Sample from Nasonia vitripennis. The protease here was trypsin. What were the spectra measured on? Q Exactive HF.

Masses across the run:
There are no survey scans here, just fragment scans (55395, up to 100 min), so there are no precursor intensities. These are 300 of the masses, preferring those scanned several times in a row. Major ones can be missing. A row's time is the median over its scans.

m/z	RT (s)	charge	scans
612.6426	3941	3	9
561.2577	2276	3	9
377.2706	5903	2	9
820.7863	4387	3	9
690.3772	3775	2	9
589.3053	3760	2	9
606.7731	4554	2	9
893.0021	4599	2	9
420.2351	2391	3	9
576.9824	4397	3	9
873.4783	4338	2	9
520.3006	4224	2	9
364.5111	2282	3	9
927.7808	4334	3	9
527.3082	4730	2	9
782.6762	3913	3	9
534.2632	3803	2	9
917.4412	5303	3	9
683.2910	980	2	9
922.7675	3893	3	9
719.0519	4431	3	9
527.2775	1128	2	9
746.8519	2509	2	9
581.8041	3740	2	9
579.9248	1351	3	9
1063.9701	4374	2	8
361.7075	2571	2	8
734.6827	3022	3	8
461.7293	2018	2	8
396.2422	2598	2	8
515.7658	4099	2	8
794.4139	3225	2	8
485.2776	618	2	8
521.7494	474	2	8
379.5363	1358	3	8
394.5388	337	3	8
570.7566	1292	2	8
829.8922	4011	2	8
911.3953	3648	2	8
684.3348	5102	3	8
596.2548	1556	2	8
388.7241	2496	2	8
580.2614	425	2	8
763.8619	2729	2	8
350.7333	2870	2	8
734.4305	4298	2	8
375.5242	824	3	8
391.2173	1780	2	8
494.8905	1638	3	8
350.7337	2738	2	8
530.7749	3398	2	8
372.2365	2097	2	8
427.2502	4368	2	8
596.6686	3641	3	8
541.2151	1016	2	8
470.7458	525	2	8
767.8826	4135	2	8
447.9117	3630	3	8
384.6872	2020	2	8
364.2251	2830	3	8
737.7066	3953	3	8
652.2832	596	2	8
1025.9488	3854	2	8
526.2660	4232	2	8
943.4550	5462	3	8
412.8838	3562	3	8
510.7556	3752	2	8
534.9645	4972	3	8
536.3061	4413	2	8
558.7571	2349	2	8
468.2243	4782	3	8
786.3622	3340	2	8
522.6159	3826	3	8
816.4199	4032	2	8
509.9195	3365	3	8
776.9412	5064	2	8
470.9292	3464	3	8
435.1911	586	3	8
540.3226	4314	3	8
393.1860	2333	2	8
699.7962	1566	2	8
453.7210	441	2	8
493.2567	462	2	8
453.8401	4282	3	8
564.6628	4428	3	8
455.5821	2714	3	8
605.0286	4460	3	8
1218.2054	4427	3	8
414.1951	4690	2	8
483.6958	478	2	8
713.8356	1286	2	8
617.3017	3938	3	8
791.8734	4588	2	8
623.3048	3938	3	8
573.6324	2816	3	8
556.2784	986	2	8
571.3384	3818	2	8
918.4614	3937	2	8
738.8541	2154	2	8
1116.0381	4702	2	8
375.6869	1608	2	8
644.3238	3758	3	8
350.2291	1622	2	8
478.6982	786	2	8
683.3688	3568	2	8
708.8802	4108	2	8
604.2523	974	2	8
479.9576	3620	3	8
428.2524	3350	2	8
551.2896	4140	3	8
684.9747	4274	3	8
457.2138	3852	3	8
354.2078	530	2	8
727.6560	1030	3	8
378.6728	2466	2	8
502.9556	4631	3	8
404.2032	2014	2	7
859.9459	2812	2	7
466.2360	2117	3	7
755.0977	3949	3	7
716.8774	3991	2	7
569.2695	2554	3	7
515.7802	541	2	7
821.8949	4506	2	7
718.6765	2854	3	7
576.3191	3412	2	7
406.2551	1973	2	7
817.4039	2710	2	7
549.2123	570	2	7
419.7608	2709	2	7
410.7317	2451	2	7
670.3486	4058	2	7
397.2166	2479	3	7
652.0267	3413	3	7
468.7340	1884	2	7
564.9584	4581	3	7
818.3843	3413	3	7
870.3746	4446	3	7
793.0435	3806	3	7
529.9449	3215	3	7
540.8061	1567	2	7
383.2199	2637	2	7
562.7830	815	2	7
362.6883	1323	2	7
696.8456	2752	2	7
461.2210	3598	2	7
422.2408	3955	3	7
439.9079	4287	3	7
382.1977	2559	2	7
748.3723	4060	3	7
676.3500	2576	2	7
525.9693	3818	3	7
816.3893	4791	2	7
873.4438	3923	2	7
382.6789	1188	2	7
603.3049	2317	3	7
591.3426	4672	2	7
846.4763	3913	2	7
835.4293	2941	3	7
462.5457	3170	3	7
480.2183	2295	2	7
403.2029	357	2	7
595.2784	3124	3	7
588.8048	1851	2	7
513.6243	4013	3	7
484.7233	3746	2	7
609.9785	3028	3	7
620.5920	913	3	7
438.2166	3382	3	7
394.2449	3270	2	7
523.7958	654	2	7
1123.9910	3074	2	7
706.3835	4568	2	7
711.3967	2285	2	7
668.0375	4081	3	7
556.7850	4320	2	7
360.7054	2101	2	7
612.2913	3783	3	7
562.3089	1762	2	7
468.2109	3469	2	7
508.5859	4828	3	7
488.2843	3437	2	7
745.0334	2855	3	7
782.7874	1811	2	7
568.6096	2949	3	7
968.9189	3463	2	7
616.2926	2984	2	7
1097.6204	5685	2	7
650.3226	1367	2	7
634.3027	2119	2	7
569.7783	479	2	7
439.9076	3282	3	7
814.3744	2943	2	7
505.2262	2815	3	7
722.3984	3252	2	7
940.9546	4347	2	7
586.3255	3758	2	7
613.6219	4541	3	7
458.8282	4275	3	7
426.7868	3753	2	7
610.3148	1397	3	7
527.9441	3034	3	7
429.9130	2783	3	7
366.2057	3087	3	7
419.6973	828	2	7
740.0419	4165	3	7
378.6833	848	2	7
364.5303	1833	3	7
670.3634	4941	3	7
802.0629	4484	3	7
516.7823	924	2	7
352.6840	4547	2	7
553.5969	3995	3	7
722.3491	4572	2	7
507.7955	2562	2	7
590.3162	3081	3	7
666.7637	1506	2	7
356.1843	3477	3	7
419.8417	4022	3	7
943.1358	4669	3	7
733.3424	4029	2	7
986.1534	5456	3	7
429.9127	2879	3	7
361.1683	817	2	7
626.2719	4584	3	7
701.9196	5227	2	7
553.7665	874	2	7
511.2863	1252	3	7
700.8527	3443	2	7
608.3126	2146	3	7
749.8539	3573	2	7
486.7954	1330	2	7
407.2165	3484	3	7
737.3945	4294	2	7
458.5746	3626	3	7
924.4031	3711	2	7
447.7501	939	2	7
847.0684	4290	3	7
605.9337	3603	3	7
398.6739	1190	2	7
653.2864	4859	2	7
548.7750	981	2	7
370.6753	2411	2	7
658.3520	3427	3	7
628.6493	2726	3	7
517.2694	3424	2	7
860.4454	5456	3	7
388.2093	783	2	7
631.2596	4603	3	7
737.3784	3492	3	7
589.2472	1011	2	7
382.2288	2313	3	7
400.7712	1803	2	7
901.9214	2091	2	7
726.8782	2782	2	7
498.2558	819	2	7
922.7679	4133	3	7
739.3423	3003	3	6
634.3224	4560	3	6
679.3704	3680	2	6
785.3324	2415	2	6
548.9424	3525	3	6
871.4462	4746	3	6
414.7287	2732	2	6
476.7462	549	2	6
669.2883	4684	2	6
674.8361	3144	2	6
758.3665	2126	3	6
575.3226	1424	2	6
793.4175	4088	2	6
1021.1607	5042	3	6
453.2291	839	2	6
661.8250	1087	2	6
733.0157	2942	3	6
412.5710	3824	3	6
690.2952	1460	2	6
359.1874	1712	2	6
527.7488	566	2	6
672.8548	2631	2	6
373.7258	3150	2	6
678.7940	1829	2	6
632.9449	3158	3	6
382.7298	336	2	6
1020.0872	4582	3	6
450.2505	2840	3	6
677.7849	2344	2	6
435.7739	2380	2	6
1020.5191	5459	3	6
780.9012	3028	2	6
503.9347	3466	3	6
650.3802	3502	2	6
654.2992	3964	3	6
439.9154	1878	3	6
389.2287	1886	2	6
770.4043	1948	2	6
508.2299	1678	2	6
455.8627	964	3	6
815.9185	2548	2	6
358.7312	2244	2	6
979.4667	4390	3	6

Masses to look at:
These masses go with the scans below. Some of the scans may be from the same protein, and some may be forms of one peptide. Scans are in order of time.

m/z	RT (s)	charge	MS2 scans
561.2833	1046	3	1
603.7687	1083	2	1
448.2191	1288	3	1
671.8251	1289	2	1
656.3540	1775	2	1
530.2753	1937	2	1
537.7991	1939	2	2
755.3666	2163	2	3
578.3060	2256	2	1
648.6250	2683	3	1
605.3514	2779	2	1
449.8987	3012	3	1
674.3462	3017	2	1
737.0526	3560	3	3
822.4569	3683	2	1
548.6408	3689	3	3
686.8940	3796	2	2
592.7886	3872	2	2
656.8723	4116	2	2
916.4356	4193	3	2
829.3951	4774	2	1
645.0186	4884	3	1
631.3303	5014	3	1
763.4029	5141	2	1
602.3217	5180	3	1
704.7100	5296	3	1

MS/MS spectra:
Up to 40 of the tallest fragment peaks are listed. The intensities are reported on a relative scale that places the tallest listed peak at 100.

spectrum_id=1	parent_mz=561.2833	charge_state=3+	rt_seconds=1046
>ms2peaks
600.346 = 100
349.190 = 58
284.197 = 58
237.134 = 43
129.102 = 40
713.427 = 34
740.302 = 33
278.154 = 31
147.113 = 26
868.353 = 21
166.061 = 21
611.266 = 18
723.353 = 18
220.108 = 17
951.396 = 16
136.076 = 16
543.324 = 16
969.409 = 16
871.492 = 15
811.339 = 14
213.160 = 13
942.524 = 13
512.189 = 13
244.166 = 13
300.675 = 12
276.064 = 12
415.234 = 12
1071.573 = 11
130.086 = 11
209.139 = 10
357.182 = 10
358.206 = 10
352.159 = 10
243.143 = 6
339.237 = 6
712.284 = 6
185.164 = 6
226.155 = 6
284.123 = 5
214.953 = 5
Ranking: {"VHDC(cam)VEAGTLGGKNPK": "high"}
From: Uncharacterized protein (A0A7M7LJE6)
Peaks accounted for:
ion	m/z
y6	600.346
b2	237.134
y1-H2O	129.102
y7	713.427
b6	740.302
y1	147.113
b8	868.353
b5	611.266
y14^2	723.353
b9-H2O	951.396
y5	543.324
b9	969.409
y9	871.492
b7	811.339
y10	942.524
b4	512.189
y2	244.166
y6^2	300.675
int DC(cam)	276.064
y11	1071.573
y1-NH3	130.086
a2	209.139
y3	358.206
b3	352.159
int KN	243.143
y2-H2O	226.155

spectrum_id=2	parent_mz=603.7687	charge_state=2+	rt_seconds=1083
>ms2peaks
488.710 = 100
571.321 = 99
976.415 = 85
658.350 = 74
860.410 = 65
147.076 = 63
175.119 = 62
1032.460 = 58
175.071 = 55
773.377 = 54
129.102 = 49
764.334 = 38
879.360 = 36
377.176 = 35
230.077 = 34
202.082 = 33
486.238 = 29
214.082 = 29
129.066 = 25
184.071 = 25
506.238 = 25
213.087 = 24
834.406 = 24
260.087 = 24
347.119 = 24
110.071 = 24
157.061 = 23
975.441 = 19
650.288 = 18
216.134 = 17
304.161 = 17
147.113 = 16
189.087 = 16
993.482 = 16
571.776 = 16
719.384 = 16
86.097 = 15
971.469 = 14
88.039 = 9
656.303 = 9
Ranking: {"SSGDSDSPGLER": "fairly high"}
From: Uncharacterized protein (A0A7M7LJE6)
Peaks accounted for:
ion	m/z
y5	571.321
y6	658.350
y8	860.410
a2	147.076
y1	175.119
y10	1032.460
b2	175.071
y7	773.377
b3-H2O	214.082
int SGD	260.087
b4	347.119
b2-H2O	157.061
y9	975.441
y2	304.161
Imm-L/I	86.097
Imm-D	88.039
Another precursor seems to contribute: NDPDNC(cam)ISDR/2 at m/z 603.25, with b2 230.077, y3 377.176, y5 650.288, y6 764.334, y7 879.360, y8 976.415

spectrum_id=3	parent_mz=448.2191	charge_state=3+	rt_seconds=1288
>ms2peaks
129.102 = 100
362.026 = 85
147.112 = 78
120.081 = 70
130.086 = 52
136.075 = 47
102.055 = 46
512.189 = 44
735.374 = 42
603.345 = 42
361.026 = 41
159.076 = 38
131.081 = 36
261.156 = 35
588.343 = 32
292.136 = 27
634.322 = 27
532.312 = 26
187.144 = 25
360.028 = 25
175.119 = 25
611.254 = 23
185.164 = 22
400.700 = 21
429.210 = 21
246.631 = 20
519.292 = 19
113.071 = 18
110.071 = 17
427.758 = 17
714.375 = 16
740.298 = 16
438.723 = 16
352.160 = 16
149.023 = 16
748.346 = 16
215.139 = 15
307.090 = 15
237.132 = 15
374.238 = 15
Against scan 1, this peptide measures about 339.19 Da lighter. The peaks in common include that scan's b2, b3, b4, b5, b6 and y1. Shifted by that mass, divided by the ion's charge: scan 1's y6 to 261.156 (y3 here), y6^2 to 131.081 (y3^2 here), y7 to 374.238 (y4 here), y9 to 532.312 (y6 here), y10 to 603.345 (y7 here).
Ranking: {"VHDC(cam)VEAGTLGGK": "high"}
From: Uncharacterized protein (A0A7M7LJE6)
Peaks accounted for:
ion	m/z
y1-H2O	129.102
y1	147.112
y1-NH3	130.086
Imm-E	102.055
b4	512.189
y7	603.345
y3^2	131.081
y3	261.156
y6	532.312
b5	611.254
Imm-H	110.071
y8-H2O	714.375
b6	740.298
b3	352.160
b2	237.132
y4	374.238

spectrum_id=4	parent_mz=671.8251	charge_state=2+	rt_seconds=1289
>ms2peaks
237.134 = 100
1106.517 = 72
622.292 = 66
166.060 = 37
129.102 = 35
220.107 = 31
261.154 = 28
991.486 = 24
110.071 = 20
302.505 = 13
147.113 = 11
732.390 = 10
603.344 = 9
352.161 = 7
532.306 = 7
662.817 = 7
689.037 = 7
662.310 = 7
Same neutral mass as scan 3, in a different charge state and at about the same time. The peaks in common include scan 3's b2, b3, y1, y3, y6 and y7.
Ranking: {"VHDC(cam)VEAGTLGGK": "high"}
From: Uncharacterized protein (A0A7M7LJE6)
Peaks accounted for:
ion	m/z
b2	237.134
y11	1106.517
y12^2	622.292
y1-H2O	129.102
y3	261.154
y10	991.486
Imm-H	110.071
y1	147.113
y8	732.390
y7	603.344
b3	352.161
y6	532.306
p-H2O^2	662.817

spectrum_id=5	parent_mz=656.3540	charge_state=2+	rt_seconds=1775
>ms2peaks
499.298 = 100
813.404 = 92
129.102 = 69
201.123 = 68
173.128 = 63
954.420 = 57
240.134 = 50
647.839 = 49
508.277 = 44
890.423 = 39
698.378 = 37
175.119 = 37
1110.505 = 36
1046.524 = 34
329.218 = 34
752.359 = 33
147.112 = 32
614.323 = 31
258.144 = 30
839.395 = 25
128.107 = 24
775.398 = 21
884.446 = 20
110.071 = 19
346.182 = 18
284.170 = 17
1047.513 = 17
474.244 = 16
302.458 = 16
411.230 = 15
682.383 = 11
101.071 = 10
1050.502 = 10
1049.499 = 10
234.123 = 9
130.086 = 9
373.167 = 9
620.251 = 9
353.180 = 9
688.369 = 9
Ranking: {"RVEVVDDAPGVR": "fairly high"}
From: Uncharacterized protein (A0A7M7LJE6)
Peaks accounted for:
ion	m/z
y5	499.298
b7	813.404
p-NH3^2	647.839
b6	698.378
y1	175.119
y6	614.323
b8	884.446
y4-NH3	411.230
Another precursor seems to contribute: VTGVDSPM(ox)PYTK/2 at m/z 655.82, with y1 147.112, b2 201.123, b3 258.144, y4 508.277, y6 752.359, y7 839.395, y8 954.420, y10 1110.505

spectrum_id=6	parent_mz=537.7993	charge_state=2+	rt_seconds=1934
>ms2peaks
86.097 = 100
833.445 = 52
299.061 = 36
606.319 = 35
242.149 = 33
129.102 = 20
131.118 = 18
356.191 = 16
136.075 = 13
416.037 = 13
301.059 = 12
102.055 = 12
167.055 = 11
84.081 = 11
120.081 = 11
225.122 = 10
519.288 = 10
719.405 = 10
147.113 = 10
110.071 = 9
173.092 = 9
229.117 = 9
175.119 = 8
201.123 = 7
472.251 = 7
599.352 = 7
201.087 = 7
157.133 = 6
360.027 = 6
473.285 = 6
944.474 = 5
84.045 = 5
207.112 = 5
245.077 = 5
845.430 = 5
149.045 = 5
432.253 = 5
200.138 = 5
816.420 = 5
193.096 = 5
Ranking: {"IQNISSGLSR": "high"}
From: Uncharacterized protein (A0A7M7LJE6)
Peaks accounted for:
ion	m/z
Imm-L/I	86.097
y8	833.445
y6	606.319
b2	242.149
b3	356.191
b2-NH3	225.122
y5	519.288
y7	719.405
y1	175.119
int IS	201.123
y9-H2O^2	472.251
y9-NH3	944.474
Imm-Q-NH3	84.045
y4	432.253
y8-NH3	816.420

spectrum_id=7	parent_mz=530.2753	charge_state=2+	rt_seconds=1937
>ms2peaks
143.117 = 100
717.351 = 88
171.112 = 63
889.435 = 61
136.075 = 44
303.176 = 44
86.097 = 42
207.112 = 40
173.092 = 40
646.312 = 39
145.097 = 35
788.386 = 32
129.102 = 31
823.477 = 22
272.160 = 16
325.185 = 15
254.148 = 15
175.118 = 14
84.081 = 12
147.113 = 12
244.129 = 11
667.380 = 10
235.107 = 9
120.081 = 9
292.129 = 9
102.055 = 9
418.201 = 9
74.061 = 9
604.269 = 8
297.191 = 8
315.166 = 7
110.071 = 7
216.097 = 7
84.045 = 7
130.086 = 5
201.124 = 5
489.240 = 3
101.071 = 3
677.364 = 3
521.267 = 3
Ranking: {"AVTAADLDGAR": "high"}
From: Uncharacterized protein (A0A7M7LJE6)
Peaks accounted for:
ion	m/z
a2	143.117
y7	717.351
b2	171.112
y9	889.435
y3	303.176
Imm-L/I	86.097
int TA	173.092
y6	646.312
int TA-CO	145.097
y8	788.386
b3	272.160
b4-H2O	325.185
b3-H2O	254.148
y1	175.118
int TAA	244.129
y4	418.201
Imm-T	74.061
int VT	201.124
p-H2O^2	521.267

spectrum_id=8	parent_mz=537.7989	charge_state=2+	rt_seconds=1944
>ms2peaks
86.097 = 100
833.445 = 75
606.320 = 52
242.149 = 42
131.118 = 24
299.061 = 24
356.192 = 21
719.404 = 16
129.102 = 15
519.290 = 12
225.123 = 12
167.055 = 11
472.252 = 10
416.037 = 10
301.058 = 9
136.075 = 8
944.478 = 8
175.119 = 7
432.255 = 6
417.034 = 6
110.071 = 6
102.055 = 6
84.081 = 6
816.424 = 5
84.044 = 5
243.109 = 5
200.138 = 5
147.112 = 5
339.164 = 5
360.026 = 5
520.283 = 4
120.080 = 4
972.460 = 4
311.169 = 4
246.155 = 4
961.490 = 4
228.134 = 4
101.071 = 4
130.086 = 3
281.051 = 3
Same precursor as scan 6 and at about the same time. The peaks in common include that scan's b2, b3, y1, y4, y5, y6, y7 and y8.
Ranking: {"IQNISSGLSR": "high"}
From: Uncharacterized protein (A0A7M7LJE6)
Peaks accounted for:
ion	m/z
Imm-L/I	86.097
y8	833.445
y6	606.320
b2	242.149
b3	356.192
y7	719.404
y5	519.290
b2-NH3	225.123
y9-H2O^2	472.252
y9-NH3	944.478
y1	175.119
y4	432.255
y8-NH3	816.424
Imm-Q-NH3	84.044
int QN	243.109
int NI-CO	200.138
b3-NH3	339.164
int NI	228.134
Imm-Q	101.071

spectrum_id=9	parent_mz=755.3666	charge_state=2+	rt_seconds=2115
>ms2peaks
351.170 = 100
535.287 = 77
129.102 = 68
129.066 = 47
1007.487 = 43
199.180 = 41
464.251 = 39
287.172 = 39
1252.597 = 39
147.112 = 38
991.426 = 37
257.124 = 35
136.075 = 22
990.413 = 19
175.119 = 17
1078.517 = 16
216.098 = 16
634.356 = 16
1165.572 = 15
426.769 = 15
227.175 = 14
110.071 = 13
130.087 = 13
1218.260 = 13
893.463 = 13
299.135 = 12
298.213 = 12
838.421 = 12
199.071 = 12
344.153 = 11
Ranking: {"GAQSSANC(cam)VVAIGM(ox)K selected as M+1": "high"}
From: Uncharacterized protein (A0A7M7LJE6)
Peaks accounted for:
ion	m/z
y3	351.170
y5	535.287
y1-H2O	129.102
b2	129.066
y9	1007.487
y4	464.251
y3-CH4SO	287.172
y12	1252.597
y1	147.112
b3	257.124
y10	1078.517
int QS	216.098
y6	634.356
y11	1165.572
y1-NH3	130.087
y8	893.463
b4	344.153

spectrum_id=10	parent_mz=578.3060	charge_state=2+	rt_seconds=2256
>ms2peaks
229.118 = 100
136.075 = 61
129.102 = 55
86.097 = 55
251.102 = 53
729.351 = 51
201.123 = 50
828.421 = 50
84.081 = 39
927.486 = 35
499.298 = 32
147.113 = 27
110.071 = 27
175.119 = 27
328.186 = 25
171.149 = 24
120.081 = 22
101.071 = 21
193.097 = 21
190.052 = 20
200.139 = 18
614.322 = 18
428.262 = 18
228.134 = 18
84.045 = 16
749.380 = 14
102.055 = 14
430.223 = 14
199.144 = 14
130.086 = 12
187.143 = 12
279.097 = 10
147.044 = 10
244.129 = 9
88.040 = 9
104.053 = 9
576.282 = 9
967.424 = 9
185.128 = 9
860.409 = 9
Compared with scan 5, the neutral mass is about 156.10 Da lighter. The peaks in common include that scan's y1, y5 and y6.
Ranking: {"VEVVDDAPGVR": "high"}
From: Uncharacterized protein (A0A7M7LJE6)
Peaks accounted for:
ion	m/z
b2	229.118
y7	729.351
a2	201.123
y8	828.421
y9	927.486
y5	499.298
y1	175.119
b3	328.186
y6	614.322
y4	428.262
Imm-E-H2O	84.045
Imm-E	102.055
Imm-D	88.040

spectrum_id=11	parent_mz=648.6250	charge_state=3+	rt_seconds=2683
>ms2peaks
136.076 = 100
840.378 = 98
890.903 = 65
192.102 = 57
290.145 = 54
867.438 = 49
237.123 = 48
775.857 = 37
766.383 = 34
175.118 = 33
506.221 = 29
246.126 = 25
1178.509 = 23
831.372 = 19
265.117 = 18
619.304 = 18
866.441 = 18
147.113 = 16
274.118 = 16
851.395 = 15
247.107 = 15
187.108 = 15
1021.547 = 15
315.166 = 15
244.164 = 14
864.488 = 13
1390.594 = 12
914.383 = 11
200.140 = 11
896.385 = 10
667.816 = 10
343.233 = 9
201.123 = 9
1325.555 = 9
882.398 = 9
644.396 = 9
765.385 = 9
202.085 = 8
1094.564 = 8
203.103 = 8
Ranking: {"YTESERPAEDFITDDR": "high"}
From: Uncharacterized protein (A0A7M7LJE6)
Peaks accounted for:
ion	m/z
Imm-Y	136.076
y14^2	840.378
y15^2	890.903
y2	290.145
a2	237.123
y13^2	775.857
y1	175.118
y4	506.221
y14-H2O^2	831.372
b2	265.117
y5	619.304
b2-H2O	247.107
y11^2	667.816
b11	1325.555
y15-NH3^2	882.398

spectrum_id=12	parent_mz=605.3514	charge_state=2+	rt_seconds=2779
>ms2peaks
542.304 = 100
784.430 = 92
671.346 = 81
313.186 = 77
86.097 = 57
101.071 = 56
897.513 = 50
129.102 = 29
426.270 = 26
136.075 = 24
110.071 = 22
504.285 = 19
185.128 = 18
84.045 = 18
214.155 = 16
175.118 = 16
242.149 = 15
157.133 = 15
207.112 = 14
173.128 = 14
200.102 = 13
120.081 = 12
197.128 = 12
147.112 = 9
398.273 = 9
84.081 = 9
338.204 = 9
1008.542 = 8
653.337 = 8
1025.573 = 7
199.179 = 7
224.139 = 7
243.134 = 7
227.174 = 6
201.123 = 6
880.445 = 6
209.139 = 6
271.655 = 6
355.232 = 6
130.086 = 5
Ranking: {"LAQLIEPAAGAR": "high"}
From: Uncharacterized protein (A0A7M7LJE6)
Peaks accounted for:
ion	m/z
y6	542.304
y8	784.430
y7	671.346
b3	313.186
Imm-L/I	86.097
Imm-Q	101.071
y9	897.513
b4	426.270
y10-H2O^2	504.285
b2	185.128
Imm-E-H2O	84.045
int QL-CO	214.155
y1	175.118
int QL	242.149
a2	157.133
int AQ	200.102
a4	398.273
y10-NH3	1008.542
y7-H2O	653.337
y10	1025.573
int LI-CO	199.179
int IE	243.134
int LI	227.174
y6^2	271.655
int QLI	355.232

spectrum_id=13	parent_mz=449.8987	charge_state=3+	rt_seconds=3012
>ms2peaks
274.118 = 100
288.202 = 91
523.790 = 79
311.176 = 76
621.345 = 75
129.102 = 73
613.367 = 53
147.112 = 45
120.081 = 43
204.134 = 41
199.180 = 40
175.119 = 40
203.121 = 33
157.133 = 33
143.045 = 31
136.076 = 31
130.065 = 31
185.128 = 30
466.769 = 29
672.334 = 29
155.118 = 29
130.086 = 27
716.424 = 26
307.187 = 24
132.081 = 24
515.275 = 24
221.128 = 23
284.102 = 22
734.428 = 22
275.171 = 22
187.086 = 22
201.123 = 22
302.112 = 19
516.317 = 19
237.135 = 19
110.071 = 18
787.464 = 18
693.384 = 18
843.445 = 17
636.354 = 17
Ranking: {"DWNSFRPAVAGK": "fairly high"}
From: Uncharacterized protein (A0A7M7LJE6)
Peaks accounted for:
ion	m/z
a2	274.118
y10^2	523.790
y1-H2O	129.102
y1	147.112
Imm-F	120.081
y2	204.134
y9^2	466.769
y1-NH3	130.086
y10-NH3^2	515.275
b2-H2O	284.102
y3	275.171
b2	302.112

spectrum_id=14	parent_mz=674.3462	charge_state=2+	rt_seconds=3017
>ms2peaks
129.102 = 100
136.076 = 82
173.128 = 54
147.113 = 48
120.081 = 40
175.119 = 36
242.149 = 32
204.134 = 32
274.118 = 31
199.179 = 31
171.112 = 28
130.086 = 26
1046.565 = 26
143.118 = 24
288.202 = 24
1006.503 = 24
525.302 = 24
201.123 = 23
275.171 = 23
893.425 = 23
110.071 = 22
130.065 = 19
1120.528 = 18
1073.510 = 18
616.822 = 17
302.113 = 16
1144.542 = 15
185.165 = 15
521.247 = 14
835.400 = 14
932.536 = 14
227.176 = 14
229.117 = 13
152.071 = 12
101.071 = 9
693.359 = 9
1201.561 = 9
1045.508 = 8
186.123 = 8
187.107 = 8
The same neutral mass as scan 13, in a different charge state and at about the same time. The peaks in common include that scan's b2, y1, y2 and y3.
Ranking: {"DWNSFRPAVAGK": "high"}
From: Uncharacterized protein (A0A7M7LJE6)
Peaks accounted for:
ion	m/z
y1-H2O	129.102
y1	147.113
Imm-F	120.081
int AVA	242.149
y2	204.134
a2	274.118
y1-NH3	130.086
y10	1046.565
y6-NH3	525.302
y3	275.171
b9	1073.510
y11^2	616.822
b2	302.113
b10	1144.542
y9	932.536
b11	1201.561
y2-H2O	186.123
y2-NH3	187.107

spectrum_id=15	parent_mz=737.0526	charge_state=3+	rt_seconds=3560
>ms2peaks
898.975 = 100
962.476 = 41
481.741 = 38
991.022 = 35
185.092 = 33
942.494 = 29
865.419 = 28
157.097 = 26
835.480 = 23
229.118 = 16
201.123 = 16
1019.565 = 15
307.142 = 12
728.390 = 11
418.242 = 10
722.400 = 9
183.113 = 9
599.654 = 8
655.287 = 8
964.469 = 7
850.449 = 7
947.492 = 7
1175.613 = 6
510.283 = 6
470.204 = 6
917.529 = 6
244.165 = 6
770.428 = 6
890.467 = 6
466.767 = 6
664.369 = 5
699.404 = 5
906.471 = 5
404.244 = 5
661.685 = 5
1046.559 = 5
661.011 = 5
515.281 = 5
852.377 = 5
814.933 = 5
Ranking: {"LDPSPAVRPSNLPPLNAYC(cam)K": "high"}
From: Uncharacterized protein (A0A7M7LJE6)
Peaks accounted for:
ion	m/z
y16^2	898.975
y8	962.476
y8^2	481.741
y18^2	991.022
int PS	185.092
y17^2	942.494
y7	865.419
int PS-CO	157.097
b2	229.118
a2	201.123
y2	307.142
y5	655.287
y15^2	850.449
y3	470.204
y16-NH3^2	890.467
y18^3	661.011
y14^2	814.933

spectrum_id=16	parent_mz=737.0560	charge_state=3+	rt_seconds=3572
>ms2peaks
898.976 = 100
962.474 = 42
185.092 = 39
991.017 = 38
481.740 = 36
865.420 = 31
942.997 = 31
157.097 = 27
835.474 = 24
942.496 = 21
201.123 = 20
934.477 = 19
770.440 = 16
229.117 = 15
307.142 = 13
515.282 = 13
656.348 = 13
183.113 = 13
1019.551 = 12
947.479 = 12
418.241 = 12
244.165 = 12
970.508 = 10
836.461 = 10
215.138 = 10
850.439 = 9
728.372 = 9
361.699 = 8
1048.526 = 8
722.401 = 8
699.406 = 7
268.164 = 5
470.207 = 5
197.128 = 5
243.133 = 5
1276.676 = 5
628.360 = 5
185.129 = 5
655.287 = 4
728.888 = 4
The same precursor as scan 15 and at about the same time. The peaks in common include scan 15's y3, y5, y7, y8, y8^2, y16^2, y17^2 and y18^2.
Ranking: {"LDPSPAVRPSNLPPLNAYC(cam)K": "high"}
From: Uncharacterized protein (A0A7M7LJE6)
Peaks accounted for:
ion	m/z
y16^2	898.976
y8	962.474
int PS	185.092
y18^2	991.017
y8^2	481.740
y7	865.420
b18-H2O^2	942.997
int PS-CO	157.097
y17^2	942.496
a2	201.123
b2	229.117
y2	307.142
b8	836.461
y19^2	1048.526
int PAV	268.164
y3	470.207
y5	655.287
Another precursor seems to contribute: KEKEPAEELDAAEAALAAEPK/3 at m/z 737.38, with y2 244.165, b4 515.282, y6 628.360, y7 699.406, y8 770.440

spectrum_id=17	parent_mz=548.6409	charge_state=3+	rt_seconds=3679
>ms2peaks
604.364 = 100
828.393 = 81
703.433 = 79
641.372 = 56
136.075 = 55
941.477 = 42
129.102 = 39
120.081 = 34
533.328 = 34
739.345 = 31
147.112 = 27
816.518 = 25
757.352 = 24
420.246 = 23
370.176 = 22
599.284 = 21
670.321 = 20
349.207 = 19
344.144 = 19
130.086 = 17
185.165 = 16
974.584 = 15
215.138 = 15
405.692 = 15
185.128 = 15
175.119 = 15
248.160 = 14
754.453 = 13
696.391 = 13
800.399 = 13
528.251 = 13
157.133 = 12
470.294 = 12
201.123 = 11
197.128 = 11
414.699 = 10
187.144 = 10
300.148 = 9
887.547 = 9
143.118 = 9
Ranking: {"DRQQAASALVALATTK": "high"}
From: Uncharacterized protein (A0A7M7LJE6)
Peaks accounted for:
ion	m/z
y6	604.364
b8	828.393
y7	703.433
b9	941.477
y1-H2O	129.102
y5	533.328
b7-H2O	739.345
y1	147.112
y8	816.518
b7	757.352
y4	420.246
b7-H2O^2	370.176
b5	599.284
b6	670.321
y3	349.207
y1-NH3	130.086
y10	974.584
b8-H2O^2	405.692
int AL	185.128
y2	248.160
a8	800.399
b4	528.251
int AL-CO	157.133
b8^2	414.699
b5^2	300.148
y9	887.547

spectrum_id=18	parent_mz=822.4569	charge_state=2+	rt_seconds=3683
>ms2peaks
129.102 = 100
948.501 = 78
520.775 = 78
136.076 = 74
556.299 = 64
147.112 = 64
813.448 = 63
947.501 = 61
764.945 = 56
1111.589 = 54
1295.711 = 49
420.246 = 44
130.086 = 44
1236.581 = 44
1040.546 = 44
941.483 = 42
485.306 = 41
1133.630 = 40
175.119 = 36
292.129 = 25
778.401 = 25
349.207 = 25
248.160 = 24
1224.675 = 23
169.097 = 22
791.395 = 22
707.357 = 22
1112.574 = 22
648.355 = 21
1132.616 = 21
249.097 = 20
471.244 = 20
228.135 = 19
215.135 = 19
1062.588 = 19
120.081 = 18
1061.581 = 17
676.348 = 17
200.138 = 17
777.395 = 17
The same neutral mass as scan 17, in a different charge state and at about the same time. Shared peaks include scan 17's b9, y1, y2, y3 and y4.
Ranking: {"DRQQAASALVALATTK": "high"}
From: Uncharacterized protein (A0A7M7LJE6)
Peaks accounted for:
ion	m/z
y1-H2O	129.102
b10^2	520.775
b11^2	556.299
y1	147.112
p-H2O^2	813.448
y15^2	764.945
b11	1111.589
b13	1295.711
y4	420.246
y1-NH3	130.086
b10	1040.546
b9	941.483
y3	349.207
y2	248.160
b12	1224.675
b13^2	648.355
b9^2	471.244

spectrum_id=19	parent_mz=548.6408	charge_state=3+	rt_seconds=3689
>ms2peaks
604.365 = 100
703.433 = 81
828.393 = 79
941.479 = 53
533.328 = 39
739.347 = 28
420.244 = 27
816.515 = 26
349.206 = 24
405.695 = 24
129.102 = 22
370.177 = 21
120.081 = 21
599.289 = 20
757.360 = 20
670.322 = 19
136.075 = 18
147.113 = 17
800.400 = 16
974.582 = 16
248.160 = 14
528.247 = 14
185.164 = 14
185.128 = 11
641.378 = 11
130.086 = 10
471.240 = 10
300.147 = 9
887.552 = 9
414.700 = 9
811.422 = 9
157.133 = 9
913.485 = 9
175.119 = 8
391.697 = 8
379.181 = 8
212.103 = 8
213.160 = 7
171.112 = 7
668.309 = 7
Same precursor as scan 17 and at about the same time. Recurring here: that scan's y3, y4, y5, y6, y7, y8, y9 and y10.
Ranking: {"DRQQAASALVALATTK": "high"}
From: Uncharacterized protein (A0A7M7LJE6)
Peaks accounted for:
ion	m/z
y6	604.365
y7	703.433
b8	828.393
b9	941.479
y5	533.328
b7-H2O	739.347
y4	420.244
y8	816.515
y3	349.206
b8-H2O^2	405.695
y1-H2O	129.102
b7-H2O^2	370.177
b5	599.289
b7	757.360
b6	670.322
y1	147.113
a8	800.400
y10	974.582
y2	248.160
b4	528.247
int LV-CO	185.164
int AL	185.128
y1-NH3	130.086
b9^2	471.240
b5^2	300.147
y9	887.552
b8^2	414.700
int AL-CO	157.133
a9	913.485
b7^2	379.181
int LV	213.160
int VA	171.112

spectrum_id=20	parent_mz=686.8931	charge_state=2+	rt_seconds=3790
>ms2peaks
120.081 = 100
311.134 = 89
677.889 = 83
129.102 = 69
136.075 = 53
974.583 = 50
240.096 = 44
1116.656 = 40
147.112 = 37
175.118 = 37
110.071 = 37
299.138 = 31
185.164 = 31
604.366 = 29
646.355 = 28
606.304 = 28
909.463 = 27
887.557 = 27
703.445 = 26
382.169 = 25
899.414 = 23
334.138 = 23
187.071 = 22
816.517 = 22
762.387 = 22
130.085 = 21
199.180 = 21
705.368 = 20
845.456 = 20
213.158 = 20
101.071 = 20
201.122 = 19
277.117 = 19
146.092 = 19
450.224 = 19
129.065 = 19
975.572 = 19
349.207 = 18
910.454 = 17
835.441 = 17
Compared with scan 19, this peptide measures about 271.13 Da lighter. Shared peaks include that scan's y1, y3, y6, y8, y9 and y10.
Ranking: {"QQAASALVALATTK": "high"}
From: Uncharacterized protein (A0A7M7LJE6)
Peaks accounted for:
ion	m/z
b3-NH3	311.134
p-H2O^2	677.889
y1-H2O	129.102
y10	974.583
b2-NH3	240.096
y12	1116.656
y1	147.112
int LV-CO	185.164
y6	604.366
y9	887.557
b4-NH3	382.169
y8	816.517
y1-NH3	130.085
int LV	213.158
a1	101.071
y3	349.207

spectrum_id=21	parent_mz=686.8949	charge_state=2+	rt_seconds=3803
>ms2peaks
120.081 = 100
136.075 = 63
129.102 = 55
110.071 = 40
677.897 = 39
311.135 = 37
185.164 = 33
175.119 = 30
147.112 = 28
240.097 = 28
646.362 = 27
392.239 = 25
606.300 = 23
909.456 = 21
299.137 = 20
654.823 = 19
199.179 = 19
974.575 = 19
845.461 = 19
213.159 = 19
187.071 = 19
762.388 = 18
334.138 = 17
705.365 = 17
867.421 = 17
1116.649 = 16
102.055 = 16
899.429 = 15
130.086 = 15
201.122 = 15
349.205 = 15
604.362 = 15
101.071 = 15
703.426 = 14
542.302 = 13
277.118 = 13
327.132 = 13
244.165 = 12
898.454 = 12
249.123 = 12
Same precursor as scan 20 and at about the same time. The peaks in common include that scan's y1, y3, y6, y10 and y12.
Ranking: {"QQAASALVALATTK": "fairly high"}
From: Uncharacterized protein (A0A7M7LJE6)
Peaks accounted for:
ion	m/z
y1-H2O	129.102
b3-NH3	311.135
y1	147.112
b2-NH3	240.097
y10	974.575
y12	1116.649
y1-NH3	130.086
y3	349.205
y6	604.362
a1	101.071
y7	703.426

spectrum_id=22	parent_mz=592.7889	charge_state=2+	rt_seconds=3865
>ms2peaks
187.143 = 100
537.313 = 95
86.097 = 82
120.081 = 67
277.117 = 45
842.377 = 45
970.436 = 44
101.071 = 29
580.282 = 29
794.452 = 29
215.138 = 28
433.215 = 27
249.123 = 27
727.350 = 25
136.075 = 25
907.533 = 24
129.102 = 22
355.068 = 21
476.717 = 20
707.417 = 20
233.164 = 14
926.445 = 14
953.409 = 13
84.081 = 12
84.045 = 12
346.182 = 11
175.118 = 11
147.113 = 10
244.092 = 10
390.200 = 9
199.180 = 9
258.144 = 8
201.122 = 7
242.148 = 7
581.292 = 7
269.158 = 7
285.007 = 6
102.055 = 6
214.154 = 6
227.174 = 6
Ranking: {"TLQDFFSGNR": "high"}
From: Uncharacterized protein (A0A7M7LJE6)
Peaks accounted for:
ion	m/z
a2	187.143
Imm-L/I	86.097
Imm-F	120.081
y7	842.377
y8	970.436
Imm-Q	101.071
y5	580.282
b2	215.138
y4	433.215
y6	727.350
y8-H2O^2	476.717
y8-NH3	953.409
Imm-Q-NH3	84.045
y3	346.182
y1	175.118
int QD	244.092
int LQ	242.148
int LQ-CO	214.154

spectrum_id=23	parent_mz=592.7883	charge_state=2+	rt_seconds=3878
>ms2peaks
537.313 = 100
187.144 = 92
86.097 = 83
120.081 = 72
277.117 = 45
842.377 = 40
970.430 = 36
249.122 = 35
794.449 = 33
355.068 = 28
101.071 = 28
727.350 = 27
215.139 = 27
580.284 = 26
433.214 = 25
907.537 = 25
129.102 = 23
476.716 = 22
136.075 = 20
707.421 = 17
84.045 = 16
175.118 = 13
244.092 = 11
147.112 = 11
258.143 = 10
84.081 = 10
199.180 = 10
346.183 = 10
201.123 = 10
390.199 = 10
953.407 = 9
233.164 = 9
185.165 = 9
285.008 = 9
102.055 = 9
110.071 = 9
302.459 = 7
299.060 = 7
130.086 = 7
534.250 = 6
Same precursor as scan 22 and at about the same time. Recurring here: that scan's b2, y1, y3, y4, y5, y6, y7 and y8.
Ranking: {"TLQDFFSGNR": "high"}
From: Uncharacterized protein (A0A7M7LJE6)
Peaks accounted for:
ion	m/z
a2	187.144
Imm-L/I	86.097
Imm-F	120.081
y7	842.377
y8	970.430
Imm-Q	101.071
y6	727.350
b2	215.139
y5	580.284
y4	433.214
y8-H2O^2	476.716
Imm-Q-NH3	84.045
y1	175.118
int QD	244.092
y3	346.183
y8-NH3	953.407

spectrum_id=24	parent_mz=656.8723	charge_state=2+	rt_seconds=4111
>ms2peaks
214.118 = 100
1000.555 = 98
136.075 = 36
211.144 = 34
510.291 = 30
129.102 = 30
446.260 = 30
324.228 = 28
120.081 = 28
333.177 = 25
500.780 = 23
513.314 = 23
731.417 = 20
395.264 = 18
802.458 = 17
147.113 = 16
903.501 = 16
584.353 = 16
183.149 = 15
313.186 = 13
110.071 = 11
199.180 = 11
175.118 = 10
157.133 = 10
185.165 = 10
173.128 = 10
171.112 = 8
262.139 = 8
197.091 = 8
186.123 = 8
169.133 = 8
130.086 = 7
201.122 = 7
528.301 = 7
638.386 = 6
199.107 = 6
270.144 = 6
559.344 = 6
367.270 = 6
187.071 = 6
Ranking: {"VNVPTAFAPLAGR": "high"}
From: Uncharacterized protein (A0A7M7LJE6)
Peaks accounted for:
ion	m/z
b2	214.118
y10	1000.555
int PL	211.144
Imm-F	120.081
y10^2	500.780
y5	513.314
y7	731.417
y8	802.458
y9	903.501
y6	584.353
int PL-CO	183.149
b3	313.186
y1	175.118
int PT-CO	171.112
b2-NH3	197.091
a2	186.123
int PT	199.107
int PTA	270.144

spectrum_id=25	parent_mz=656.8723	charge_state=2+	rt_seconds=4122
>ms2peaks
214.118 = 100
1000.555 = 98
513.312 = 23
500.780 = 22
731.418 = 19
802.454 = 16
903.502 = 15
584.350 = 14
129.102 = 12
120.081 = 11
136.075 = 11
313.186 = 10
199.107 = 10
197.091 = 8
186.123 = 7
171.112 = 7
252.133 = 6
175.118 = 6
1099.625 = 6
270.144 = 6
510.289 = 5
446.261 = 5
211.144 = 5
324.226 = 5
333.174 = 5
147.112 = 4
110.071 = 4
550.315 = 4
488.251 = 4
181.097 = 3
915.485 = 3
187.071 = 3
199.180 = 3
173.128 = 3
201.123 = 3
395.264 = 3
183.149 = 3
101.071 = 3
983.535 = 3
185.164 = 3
Same precursor as scan 24 and at about the same time. Shared peaks include that scan's y1, y5, y6, y7, y8, y9, y10 and y10^2.
Ranking: {"VNVPTAFAPLAGR": "high"}
From: Uncharacterized protein (A0A7M7LJE6)
Peaks accounted for:
ion	m/z
b2	214.118
y10	1000.555
y5	513.312
y10^2	500.780
y7	731.418
y8	802.454
y9	903.502
y6	584.350
Imm-F	120.081
b3	313.186
int PT	199.107
b2-NH3	197.091
a2	186.123
int PT-CO	171.112
int PTA-H2O	252.133
y1	175.118
y11	1099.625
int PTA	270.144
int PL	211.144
y11^2	550.315
int PTAFA	488.251
int PT-H2O	181.097
int PL-CO	183.149
y10-NH3	983.535

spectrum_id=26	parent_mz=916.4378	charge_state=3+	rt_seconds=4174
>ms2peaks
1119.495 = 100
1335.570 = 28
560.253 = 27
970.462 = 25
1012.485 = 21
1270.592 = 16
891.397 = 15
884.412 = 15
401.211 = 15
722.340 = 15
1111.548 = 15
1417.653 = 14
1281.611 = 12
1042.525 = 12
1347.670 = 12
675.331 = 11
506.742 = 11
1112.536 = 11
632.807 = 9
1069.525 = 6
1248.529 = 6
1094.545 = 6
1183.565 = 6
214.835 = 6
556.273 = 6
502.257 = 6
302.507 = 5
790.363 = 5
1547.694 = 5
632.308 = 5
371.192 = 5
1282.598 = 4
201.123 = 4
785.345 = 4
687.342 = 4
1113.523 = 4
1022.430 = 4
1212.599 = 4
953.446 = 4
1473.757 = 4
Ranking: {"ADFSVHQVQVTSLSEPMTDEELER": "fairly high"}
From: Uncharacterized protein (A0A7M7LJE6)
Peaks accounted for:
ion	m/z
y9	1119.495
y11	1335.570
y9^2	560.253
b18-H2O^2	970.462
b9	1012.485
y7	891.397
b8	884.412
b10	1111.548
b12-H2O	1281.611
y5	675.331
b9^2	506.742
y10	1248.529
b10-NH3	1094.545
b10^2	556.273
y6	790.363
b12-NH3	1282.598
int VT	201.123
b7	785.345
y8	1022.430
b11	1212.599

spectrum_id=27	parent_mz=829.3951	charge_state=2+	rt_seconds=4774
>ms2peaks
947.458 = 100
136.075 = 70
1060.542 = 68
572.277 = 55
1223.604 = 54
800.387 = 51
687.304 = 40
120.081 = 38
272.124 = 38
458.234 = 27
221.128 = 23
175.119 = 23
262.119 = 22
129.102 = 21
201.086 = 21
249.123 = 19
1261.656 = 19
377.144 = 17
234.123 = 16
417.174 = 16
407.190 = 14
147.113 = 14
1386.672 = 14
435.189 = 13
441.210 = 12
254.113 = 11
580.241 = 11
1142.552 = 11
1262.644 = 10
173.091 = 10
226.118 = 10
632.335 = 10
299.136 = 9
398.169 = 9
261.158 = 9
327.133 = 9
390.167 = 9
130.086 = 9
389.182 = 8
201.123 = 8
Ranking: {"EAAYYLFLDNPGER": "high"}
From: Uncharacterized protein (A0A7M7LJE6)
Peaks accounted for:
ion	m/z
y8	947.458
Imm-Y	136.075
y9	1060.542
y5	572.277
y10	1223.604
y7	800.387
y6	687.304
Imm-F	120.081
b3	272.124
y4	458.234
y1	175.119
b2	201.086
b4-H2O	417.174
a4	407.190
y11	1386.672
b4	435.189
y4-NH3	441.210
b3-H2O	254.113
b5-H2O	580.241
a2	173.091
int YY-CO	299.136
int AYY	398.169
int LF	261.158
int YY	327.133

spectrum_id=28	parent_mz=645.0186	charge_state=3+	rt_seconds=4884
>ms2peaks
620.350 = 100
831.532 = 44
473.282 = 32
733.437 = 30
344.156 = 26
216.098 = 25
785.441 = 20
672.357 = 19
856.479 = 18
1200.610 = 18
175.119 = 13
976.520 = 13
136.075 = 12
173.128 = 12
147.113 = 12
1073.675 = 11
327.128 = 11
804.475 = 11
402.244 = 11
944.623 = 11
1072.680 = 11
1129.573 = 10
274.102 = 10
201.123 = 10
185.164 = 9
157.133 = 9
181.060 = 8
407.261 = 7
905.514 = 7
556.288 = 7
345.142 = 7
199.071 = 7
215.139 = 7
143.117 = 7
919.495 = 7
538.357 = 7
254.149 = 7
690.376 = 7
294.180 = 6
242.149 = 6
Ranking: {"KSLDEVLATGDAIFAQVR": "high"}
From: Uncharacterized protein (A0A7M7LJE6)
Peaks accounted for:
ion	m/z
y5	620.350
y4	473.282
y6	733.437
b7	785.441
b6	672.357
b8	856.479
b12	1200.610
y1	175.119
y9	976.520
int SL-CO	173.128
y7	804.475
y3	402.244
b11	1129.573
int TGD	274.102
int SL	201.123
b11-H2O^2	556.288
int ATGD	345.142
y8	919.495

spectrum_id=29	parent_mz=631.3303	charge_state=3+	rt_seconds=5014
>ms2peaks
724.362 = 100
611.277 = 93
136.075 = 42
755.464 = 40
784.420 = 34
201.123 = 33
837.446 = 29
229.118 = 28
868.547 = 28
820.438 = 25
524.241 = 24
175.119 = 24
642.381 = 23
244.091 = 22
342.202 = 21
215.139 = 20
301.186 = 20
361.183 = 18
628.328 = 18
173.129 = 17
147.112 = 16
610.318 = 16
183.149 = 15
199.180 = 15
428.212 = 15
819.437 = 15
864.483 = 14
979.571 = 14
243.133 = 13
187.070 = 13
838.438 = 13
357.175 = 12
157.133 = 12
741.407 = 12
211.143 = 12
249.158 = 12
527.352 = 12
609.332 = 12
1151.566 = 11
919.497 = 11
Ranking: {"LENASLLADQLLSYGER": "high"}
From: Uncharacterized protein (A0A7M7LJE6)
Peaks accounted for:
ion	m/z
y6	724.362
y5	611.277
Imm-Y	136.075
int SL	201.123
y7	837.446
y4	524.241
y1	175.119
int EN	244.091
a2	215.139
y3	361.183
b6	628.328
int SL-CO	173.129
b6-H2O	610.318
b4	428.212
y7-H2O	819.437
b2	243.133
int AD	187.070
b3	357.175
b7	741.407
y10	1151.566
Another precursor seems to contribute: AIKNEIDIQLLDLLGPK/3 at m/z 631.71, with y1 147.112, y3 301.186, y5 527.352, y6 642.381, y7 755.464, b7 784.420, y8 868.547

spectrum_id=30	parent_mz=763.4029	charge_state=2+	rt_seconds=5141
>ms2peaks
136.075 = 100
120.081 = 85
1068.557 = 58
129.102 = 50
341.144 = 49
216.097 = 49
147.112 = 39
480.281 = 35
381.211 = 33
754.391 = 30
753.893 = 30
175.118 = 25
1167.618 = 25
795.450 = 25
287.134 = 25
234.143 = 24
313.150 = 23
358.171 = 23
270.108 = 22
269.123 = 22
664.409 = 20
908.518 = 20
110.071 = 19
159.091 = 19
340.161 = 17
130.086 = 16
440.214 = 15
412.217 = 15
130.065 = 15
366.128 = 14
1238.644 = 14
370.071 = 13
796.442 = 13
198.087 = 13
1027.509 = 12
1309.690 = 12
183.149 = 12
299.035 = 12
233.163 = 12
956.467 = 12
Ranking: {"QSAAVC(cam)LMAIVFSK selected as M+1": "high"}
From: Uncharacterized protein (A0A7M7LJE6)
Peaks accounted for:
ion	m/z
Imm-F	120.081
y9	1068.557
y1-H2O	129.102
b4-NH3	341.144
b2	216.097
y1	147.112
y4	480.281
y3	381.211
p-NH3^2	754.391
p-H2O^2	753.893
y10	1167.618
y7	795.450
b3	287.134
y2	234.143
b4	358.171
b3-NH3	270.108
b3-H2O	269.123
y6	664.409
y8	908.518
b4-H2O	340.161
y1-NH3	130.086
b5-NH3	440.214
y11	1238.644
b2-H2O	198.087
b10-H2O	1027.509
y12	1309.690

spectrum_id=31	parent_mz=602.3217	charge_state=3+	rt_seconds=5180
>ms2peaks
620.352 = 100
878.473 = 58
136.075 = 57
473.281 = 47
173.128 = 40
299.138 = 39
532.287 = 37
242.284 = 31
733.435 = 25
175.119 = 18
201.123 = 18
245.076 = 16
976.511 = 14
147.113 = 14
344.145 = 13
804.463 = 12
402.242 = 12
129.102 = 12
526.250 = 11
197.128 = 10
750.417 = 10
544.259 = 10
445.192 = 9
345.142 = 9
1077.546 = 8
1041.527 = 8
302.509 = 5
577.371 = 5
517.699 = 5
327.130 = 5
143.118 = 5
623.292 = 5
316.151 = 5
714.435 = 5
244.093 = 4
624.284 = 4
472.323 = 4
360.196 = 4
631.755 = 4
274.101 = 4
Against scan 28, this peptide measures about 128.09 Da lighter. Shared peaks include scan 28's y1, y3, y4, y5, y6, y7 and y9. Shifted by that mass: scan 28's b6 to 544.259 (b5 here).
Ranking: {"SLDEVLATGDAIFAQVR": "high"}
From: Uncharacterized protein (A0A7M7LJE6)
Peaks accounted for:
ion	m/z
y5	620.352
y4	473.281
a2	173.128
y6	733.435
y1	175.119
b2	201.123
int DE	245.076
y9	976.511
int DEV	344.145
y7	804.463
y3	402.242
b5-H2O	526.250
b5	544.259
b4	445.192
int ATGD	345.142
b3	316.151
int GDA	244.093
int TGD	274.101

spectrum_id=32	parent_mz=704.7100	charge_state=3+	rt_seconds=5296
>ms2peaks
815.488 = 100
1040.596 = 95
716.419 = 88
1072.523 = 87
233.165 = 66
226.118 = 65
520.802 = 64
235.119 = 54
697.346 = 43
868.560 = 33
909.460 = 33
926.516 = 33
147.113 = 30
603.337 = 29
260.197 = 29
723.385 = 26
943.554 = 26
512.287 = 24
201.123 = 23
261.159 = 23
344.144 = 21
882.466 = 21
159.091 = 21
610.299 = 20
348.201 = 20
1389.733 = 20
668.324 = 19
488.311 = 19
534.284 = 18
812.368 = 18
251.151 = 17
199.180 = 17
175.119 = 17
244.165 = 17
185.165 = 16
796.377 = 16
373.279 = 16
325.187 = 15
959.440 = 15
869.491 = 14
Ranking: {"LFDPHLWYPQVLDDILK": "high"}
From: Uncharacterized protein (A0A7M7LJE6)
Peaks accounted for:
ion	m/z
y7	815.488
y9	1040.596
y6	716.419
b8	1072.523
a2	233.165
int PQ	226.118
y9^2	520.802
int PH	235.119
int PHLWY	697.346
b7	909.460
y8-NH3	926.516
y1	147.113
y5	603.337
y2	260.197
b6	723.385
y8	943.554
y9-NH3^2	512.287
b2	261.159
int LDD	344.144
Imm-W	159.091
b5	610.299
int PHL	348.201
y11	1389.733
int PQVLDD	668.324
y4	488.311
int PHLW	534.284
int HL	251.151
y3	373.279
int PQV	325.187

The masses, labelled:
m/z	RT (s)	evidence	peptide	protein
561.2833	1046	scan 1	VHDC(cam)VEAGTLGGKNPK	Uncharacterized protein (A0A7M7LJE6)
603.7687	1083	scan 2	SSGDSDSPGLER	Uncharacterized protein (A0A7M7LJE6)
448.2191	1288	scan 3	VHDC(cam)VEAGTLGGK	Uncharacterized protein (A0A7M7LJE6)
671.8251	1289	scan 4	VHDC(cam)VEAGTLGGK	Uncharacterized protein (A0A7M7LJE6)
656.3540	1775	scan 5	RVEVVDDAPGVR	Uncharacterized protein (A0A7M7LJE6)
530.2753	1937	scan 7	AVTAADLDGAR	Uncharacterized protein (A0A7M7LJE6)
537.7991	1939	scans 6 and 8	IQNISSGLSR	Uncharacterized protein (A0A7M7LJE6)
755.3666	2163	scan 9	GAQSSANC(cam)VVAIGM(ox)K selected as M+1	Uncharacterized protein (A0A7M7LJE6)
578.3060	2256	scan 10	VEVVDDAPGVR	Uncharacterized protein (A0A7M7LJE6)
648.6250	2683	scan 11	YTESERPAEDFITDDR	Uncharacterized protein (A0A7M7LJE6)
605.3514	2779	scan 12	LAQLIEPAAGAR	Uncharacterized protein (A0A7M7LJE6)
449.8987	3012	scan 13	DWNSFRPAVAGK	Uncharacterized protein (A0A7M7LJE6)
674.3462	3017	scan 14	DWNSFRPAVAGK	Uncharacterized protein (A0A7M7LJE6)
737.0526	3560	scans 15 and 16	LDPSPAVRPSNLPPLNAYC(cam)K	Uncharacterized protein (A0A7M7LJE6)
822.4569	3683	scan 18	DRQQAASALVALATTK	Uncharacterized protein (A0A7M7LJE6)
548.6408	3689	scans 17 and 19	DRQQAASALVALATTK	Uncharacterized protein (A0A7M7LJE6)
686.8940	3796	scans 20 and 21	QQAASALVALATTK	Uncharacterized protein (A0A7M7LJE6)
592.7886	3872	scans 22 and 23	TLQDFFSGNR	Uncharacterized protein (A0A7M7LJE6)
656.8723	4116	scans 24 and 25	VNVPTAFAPLAGR	Uncharacterized protein (A0A7M7LJE6)
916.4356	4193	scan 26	ADFSVHQVQVTSLSEPMTDEELER	Uncharacterized protein (A0A7M7LJE6)
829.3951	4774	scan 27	EAAYYLFLDNPGER	Uncharacterized protein (A0A7M7LJE6)
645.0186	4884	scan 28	KSLDEVLATGDAIFAQVR	Uncharacterized protein (A0A7M7LJE6)
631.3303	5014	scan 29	LENASLLADQLLSYGER	Uncharacterized protein (A0A7M7LJE6)
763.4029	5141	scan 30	QSAAVC(cam)LMAIVFSK selected as M+1	Uncharacterized protein (A0A7M7LJE6)
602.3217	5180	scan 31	SLDEVLATGDAIFAQVR	Uncharacterized protein (A0A7M7LJE6)
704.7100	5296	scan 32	LFDPHLWYPQVLDDILK	Uncharacterized protein (A0A7M7LJE6)

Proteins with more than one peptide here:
- Scans 1, 2, 3, 4, 5, 6, 7, 8, 9, 10, 11, 12, 13, 14, 15, 16, 17, 18, 19, 20, 21, 22, 23, 24, 25, 26, 27, 28, 29, 30, 31 and 32: 23 peptides of Uncharacterized protein (A0A7M7LJE6). These scans cover residues 328-340, 363-377, 388-405, 413-423, 557-580, 689-700, 739-764, 797-820, 861-893, 960-969, 1041-1056, 1089-1102, 1158-1183, 1225-1241 and 1263-1282 of its 1796 residues.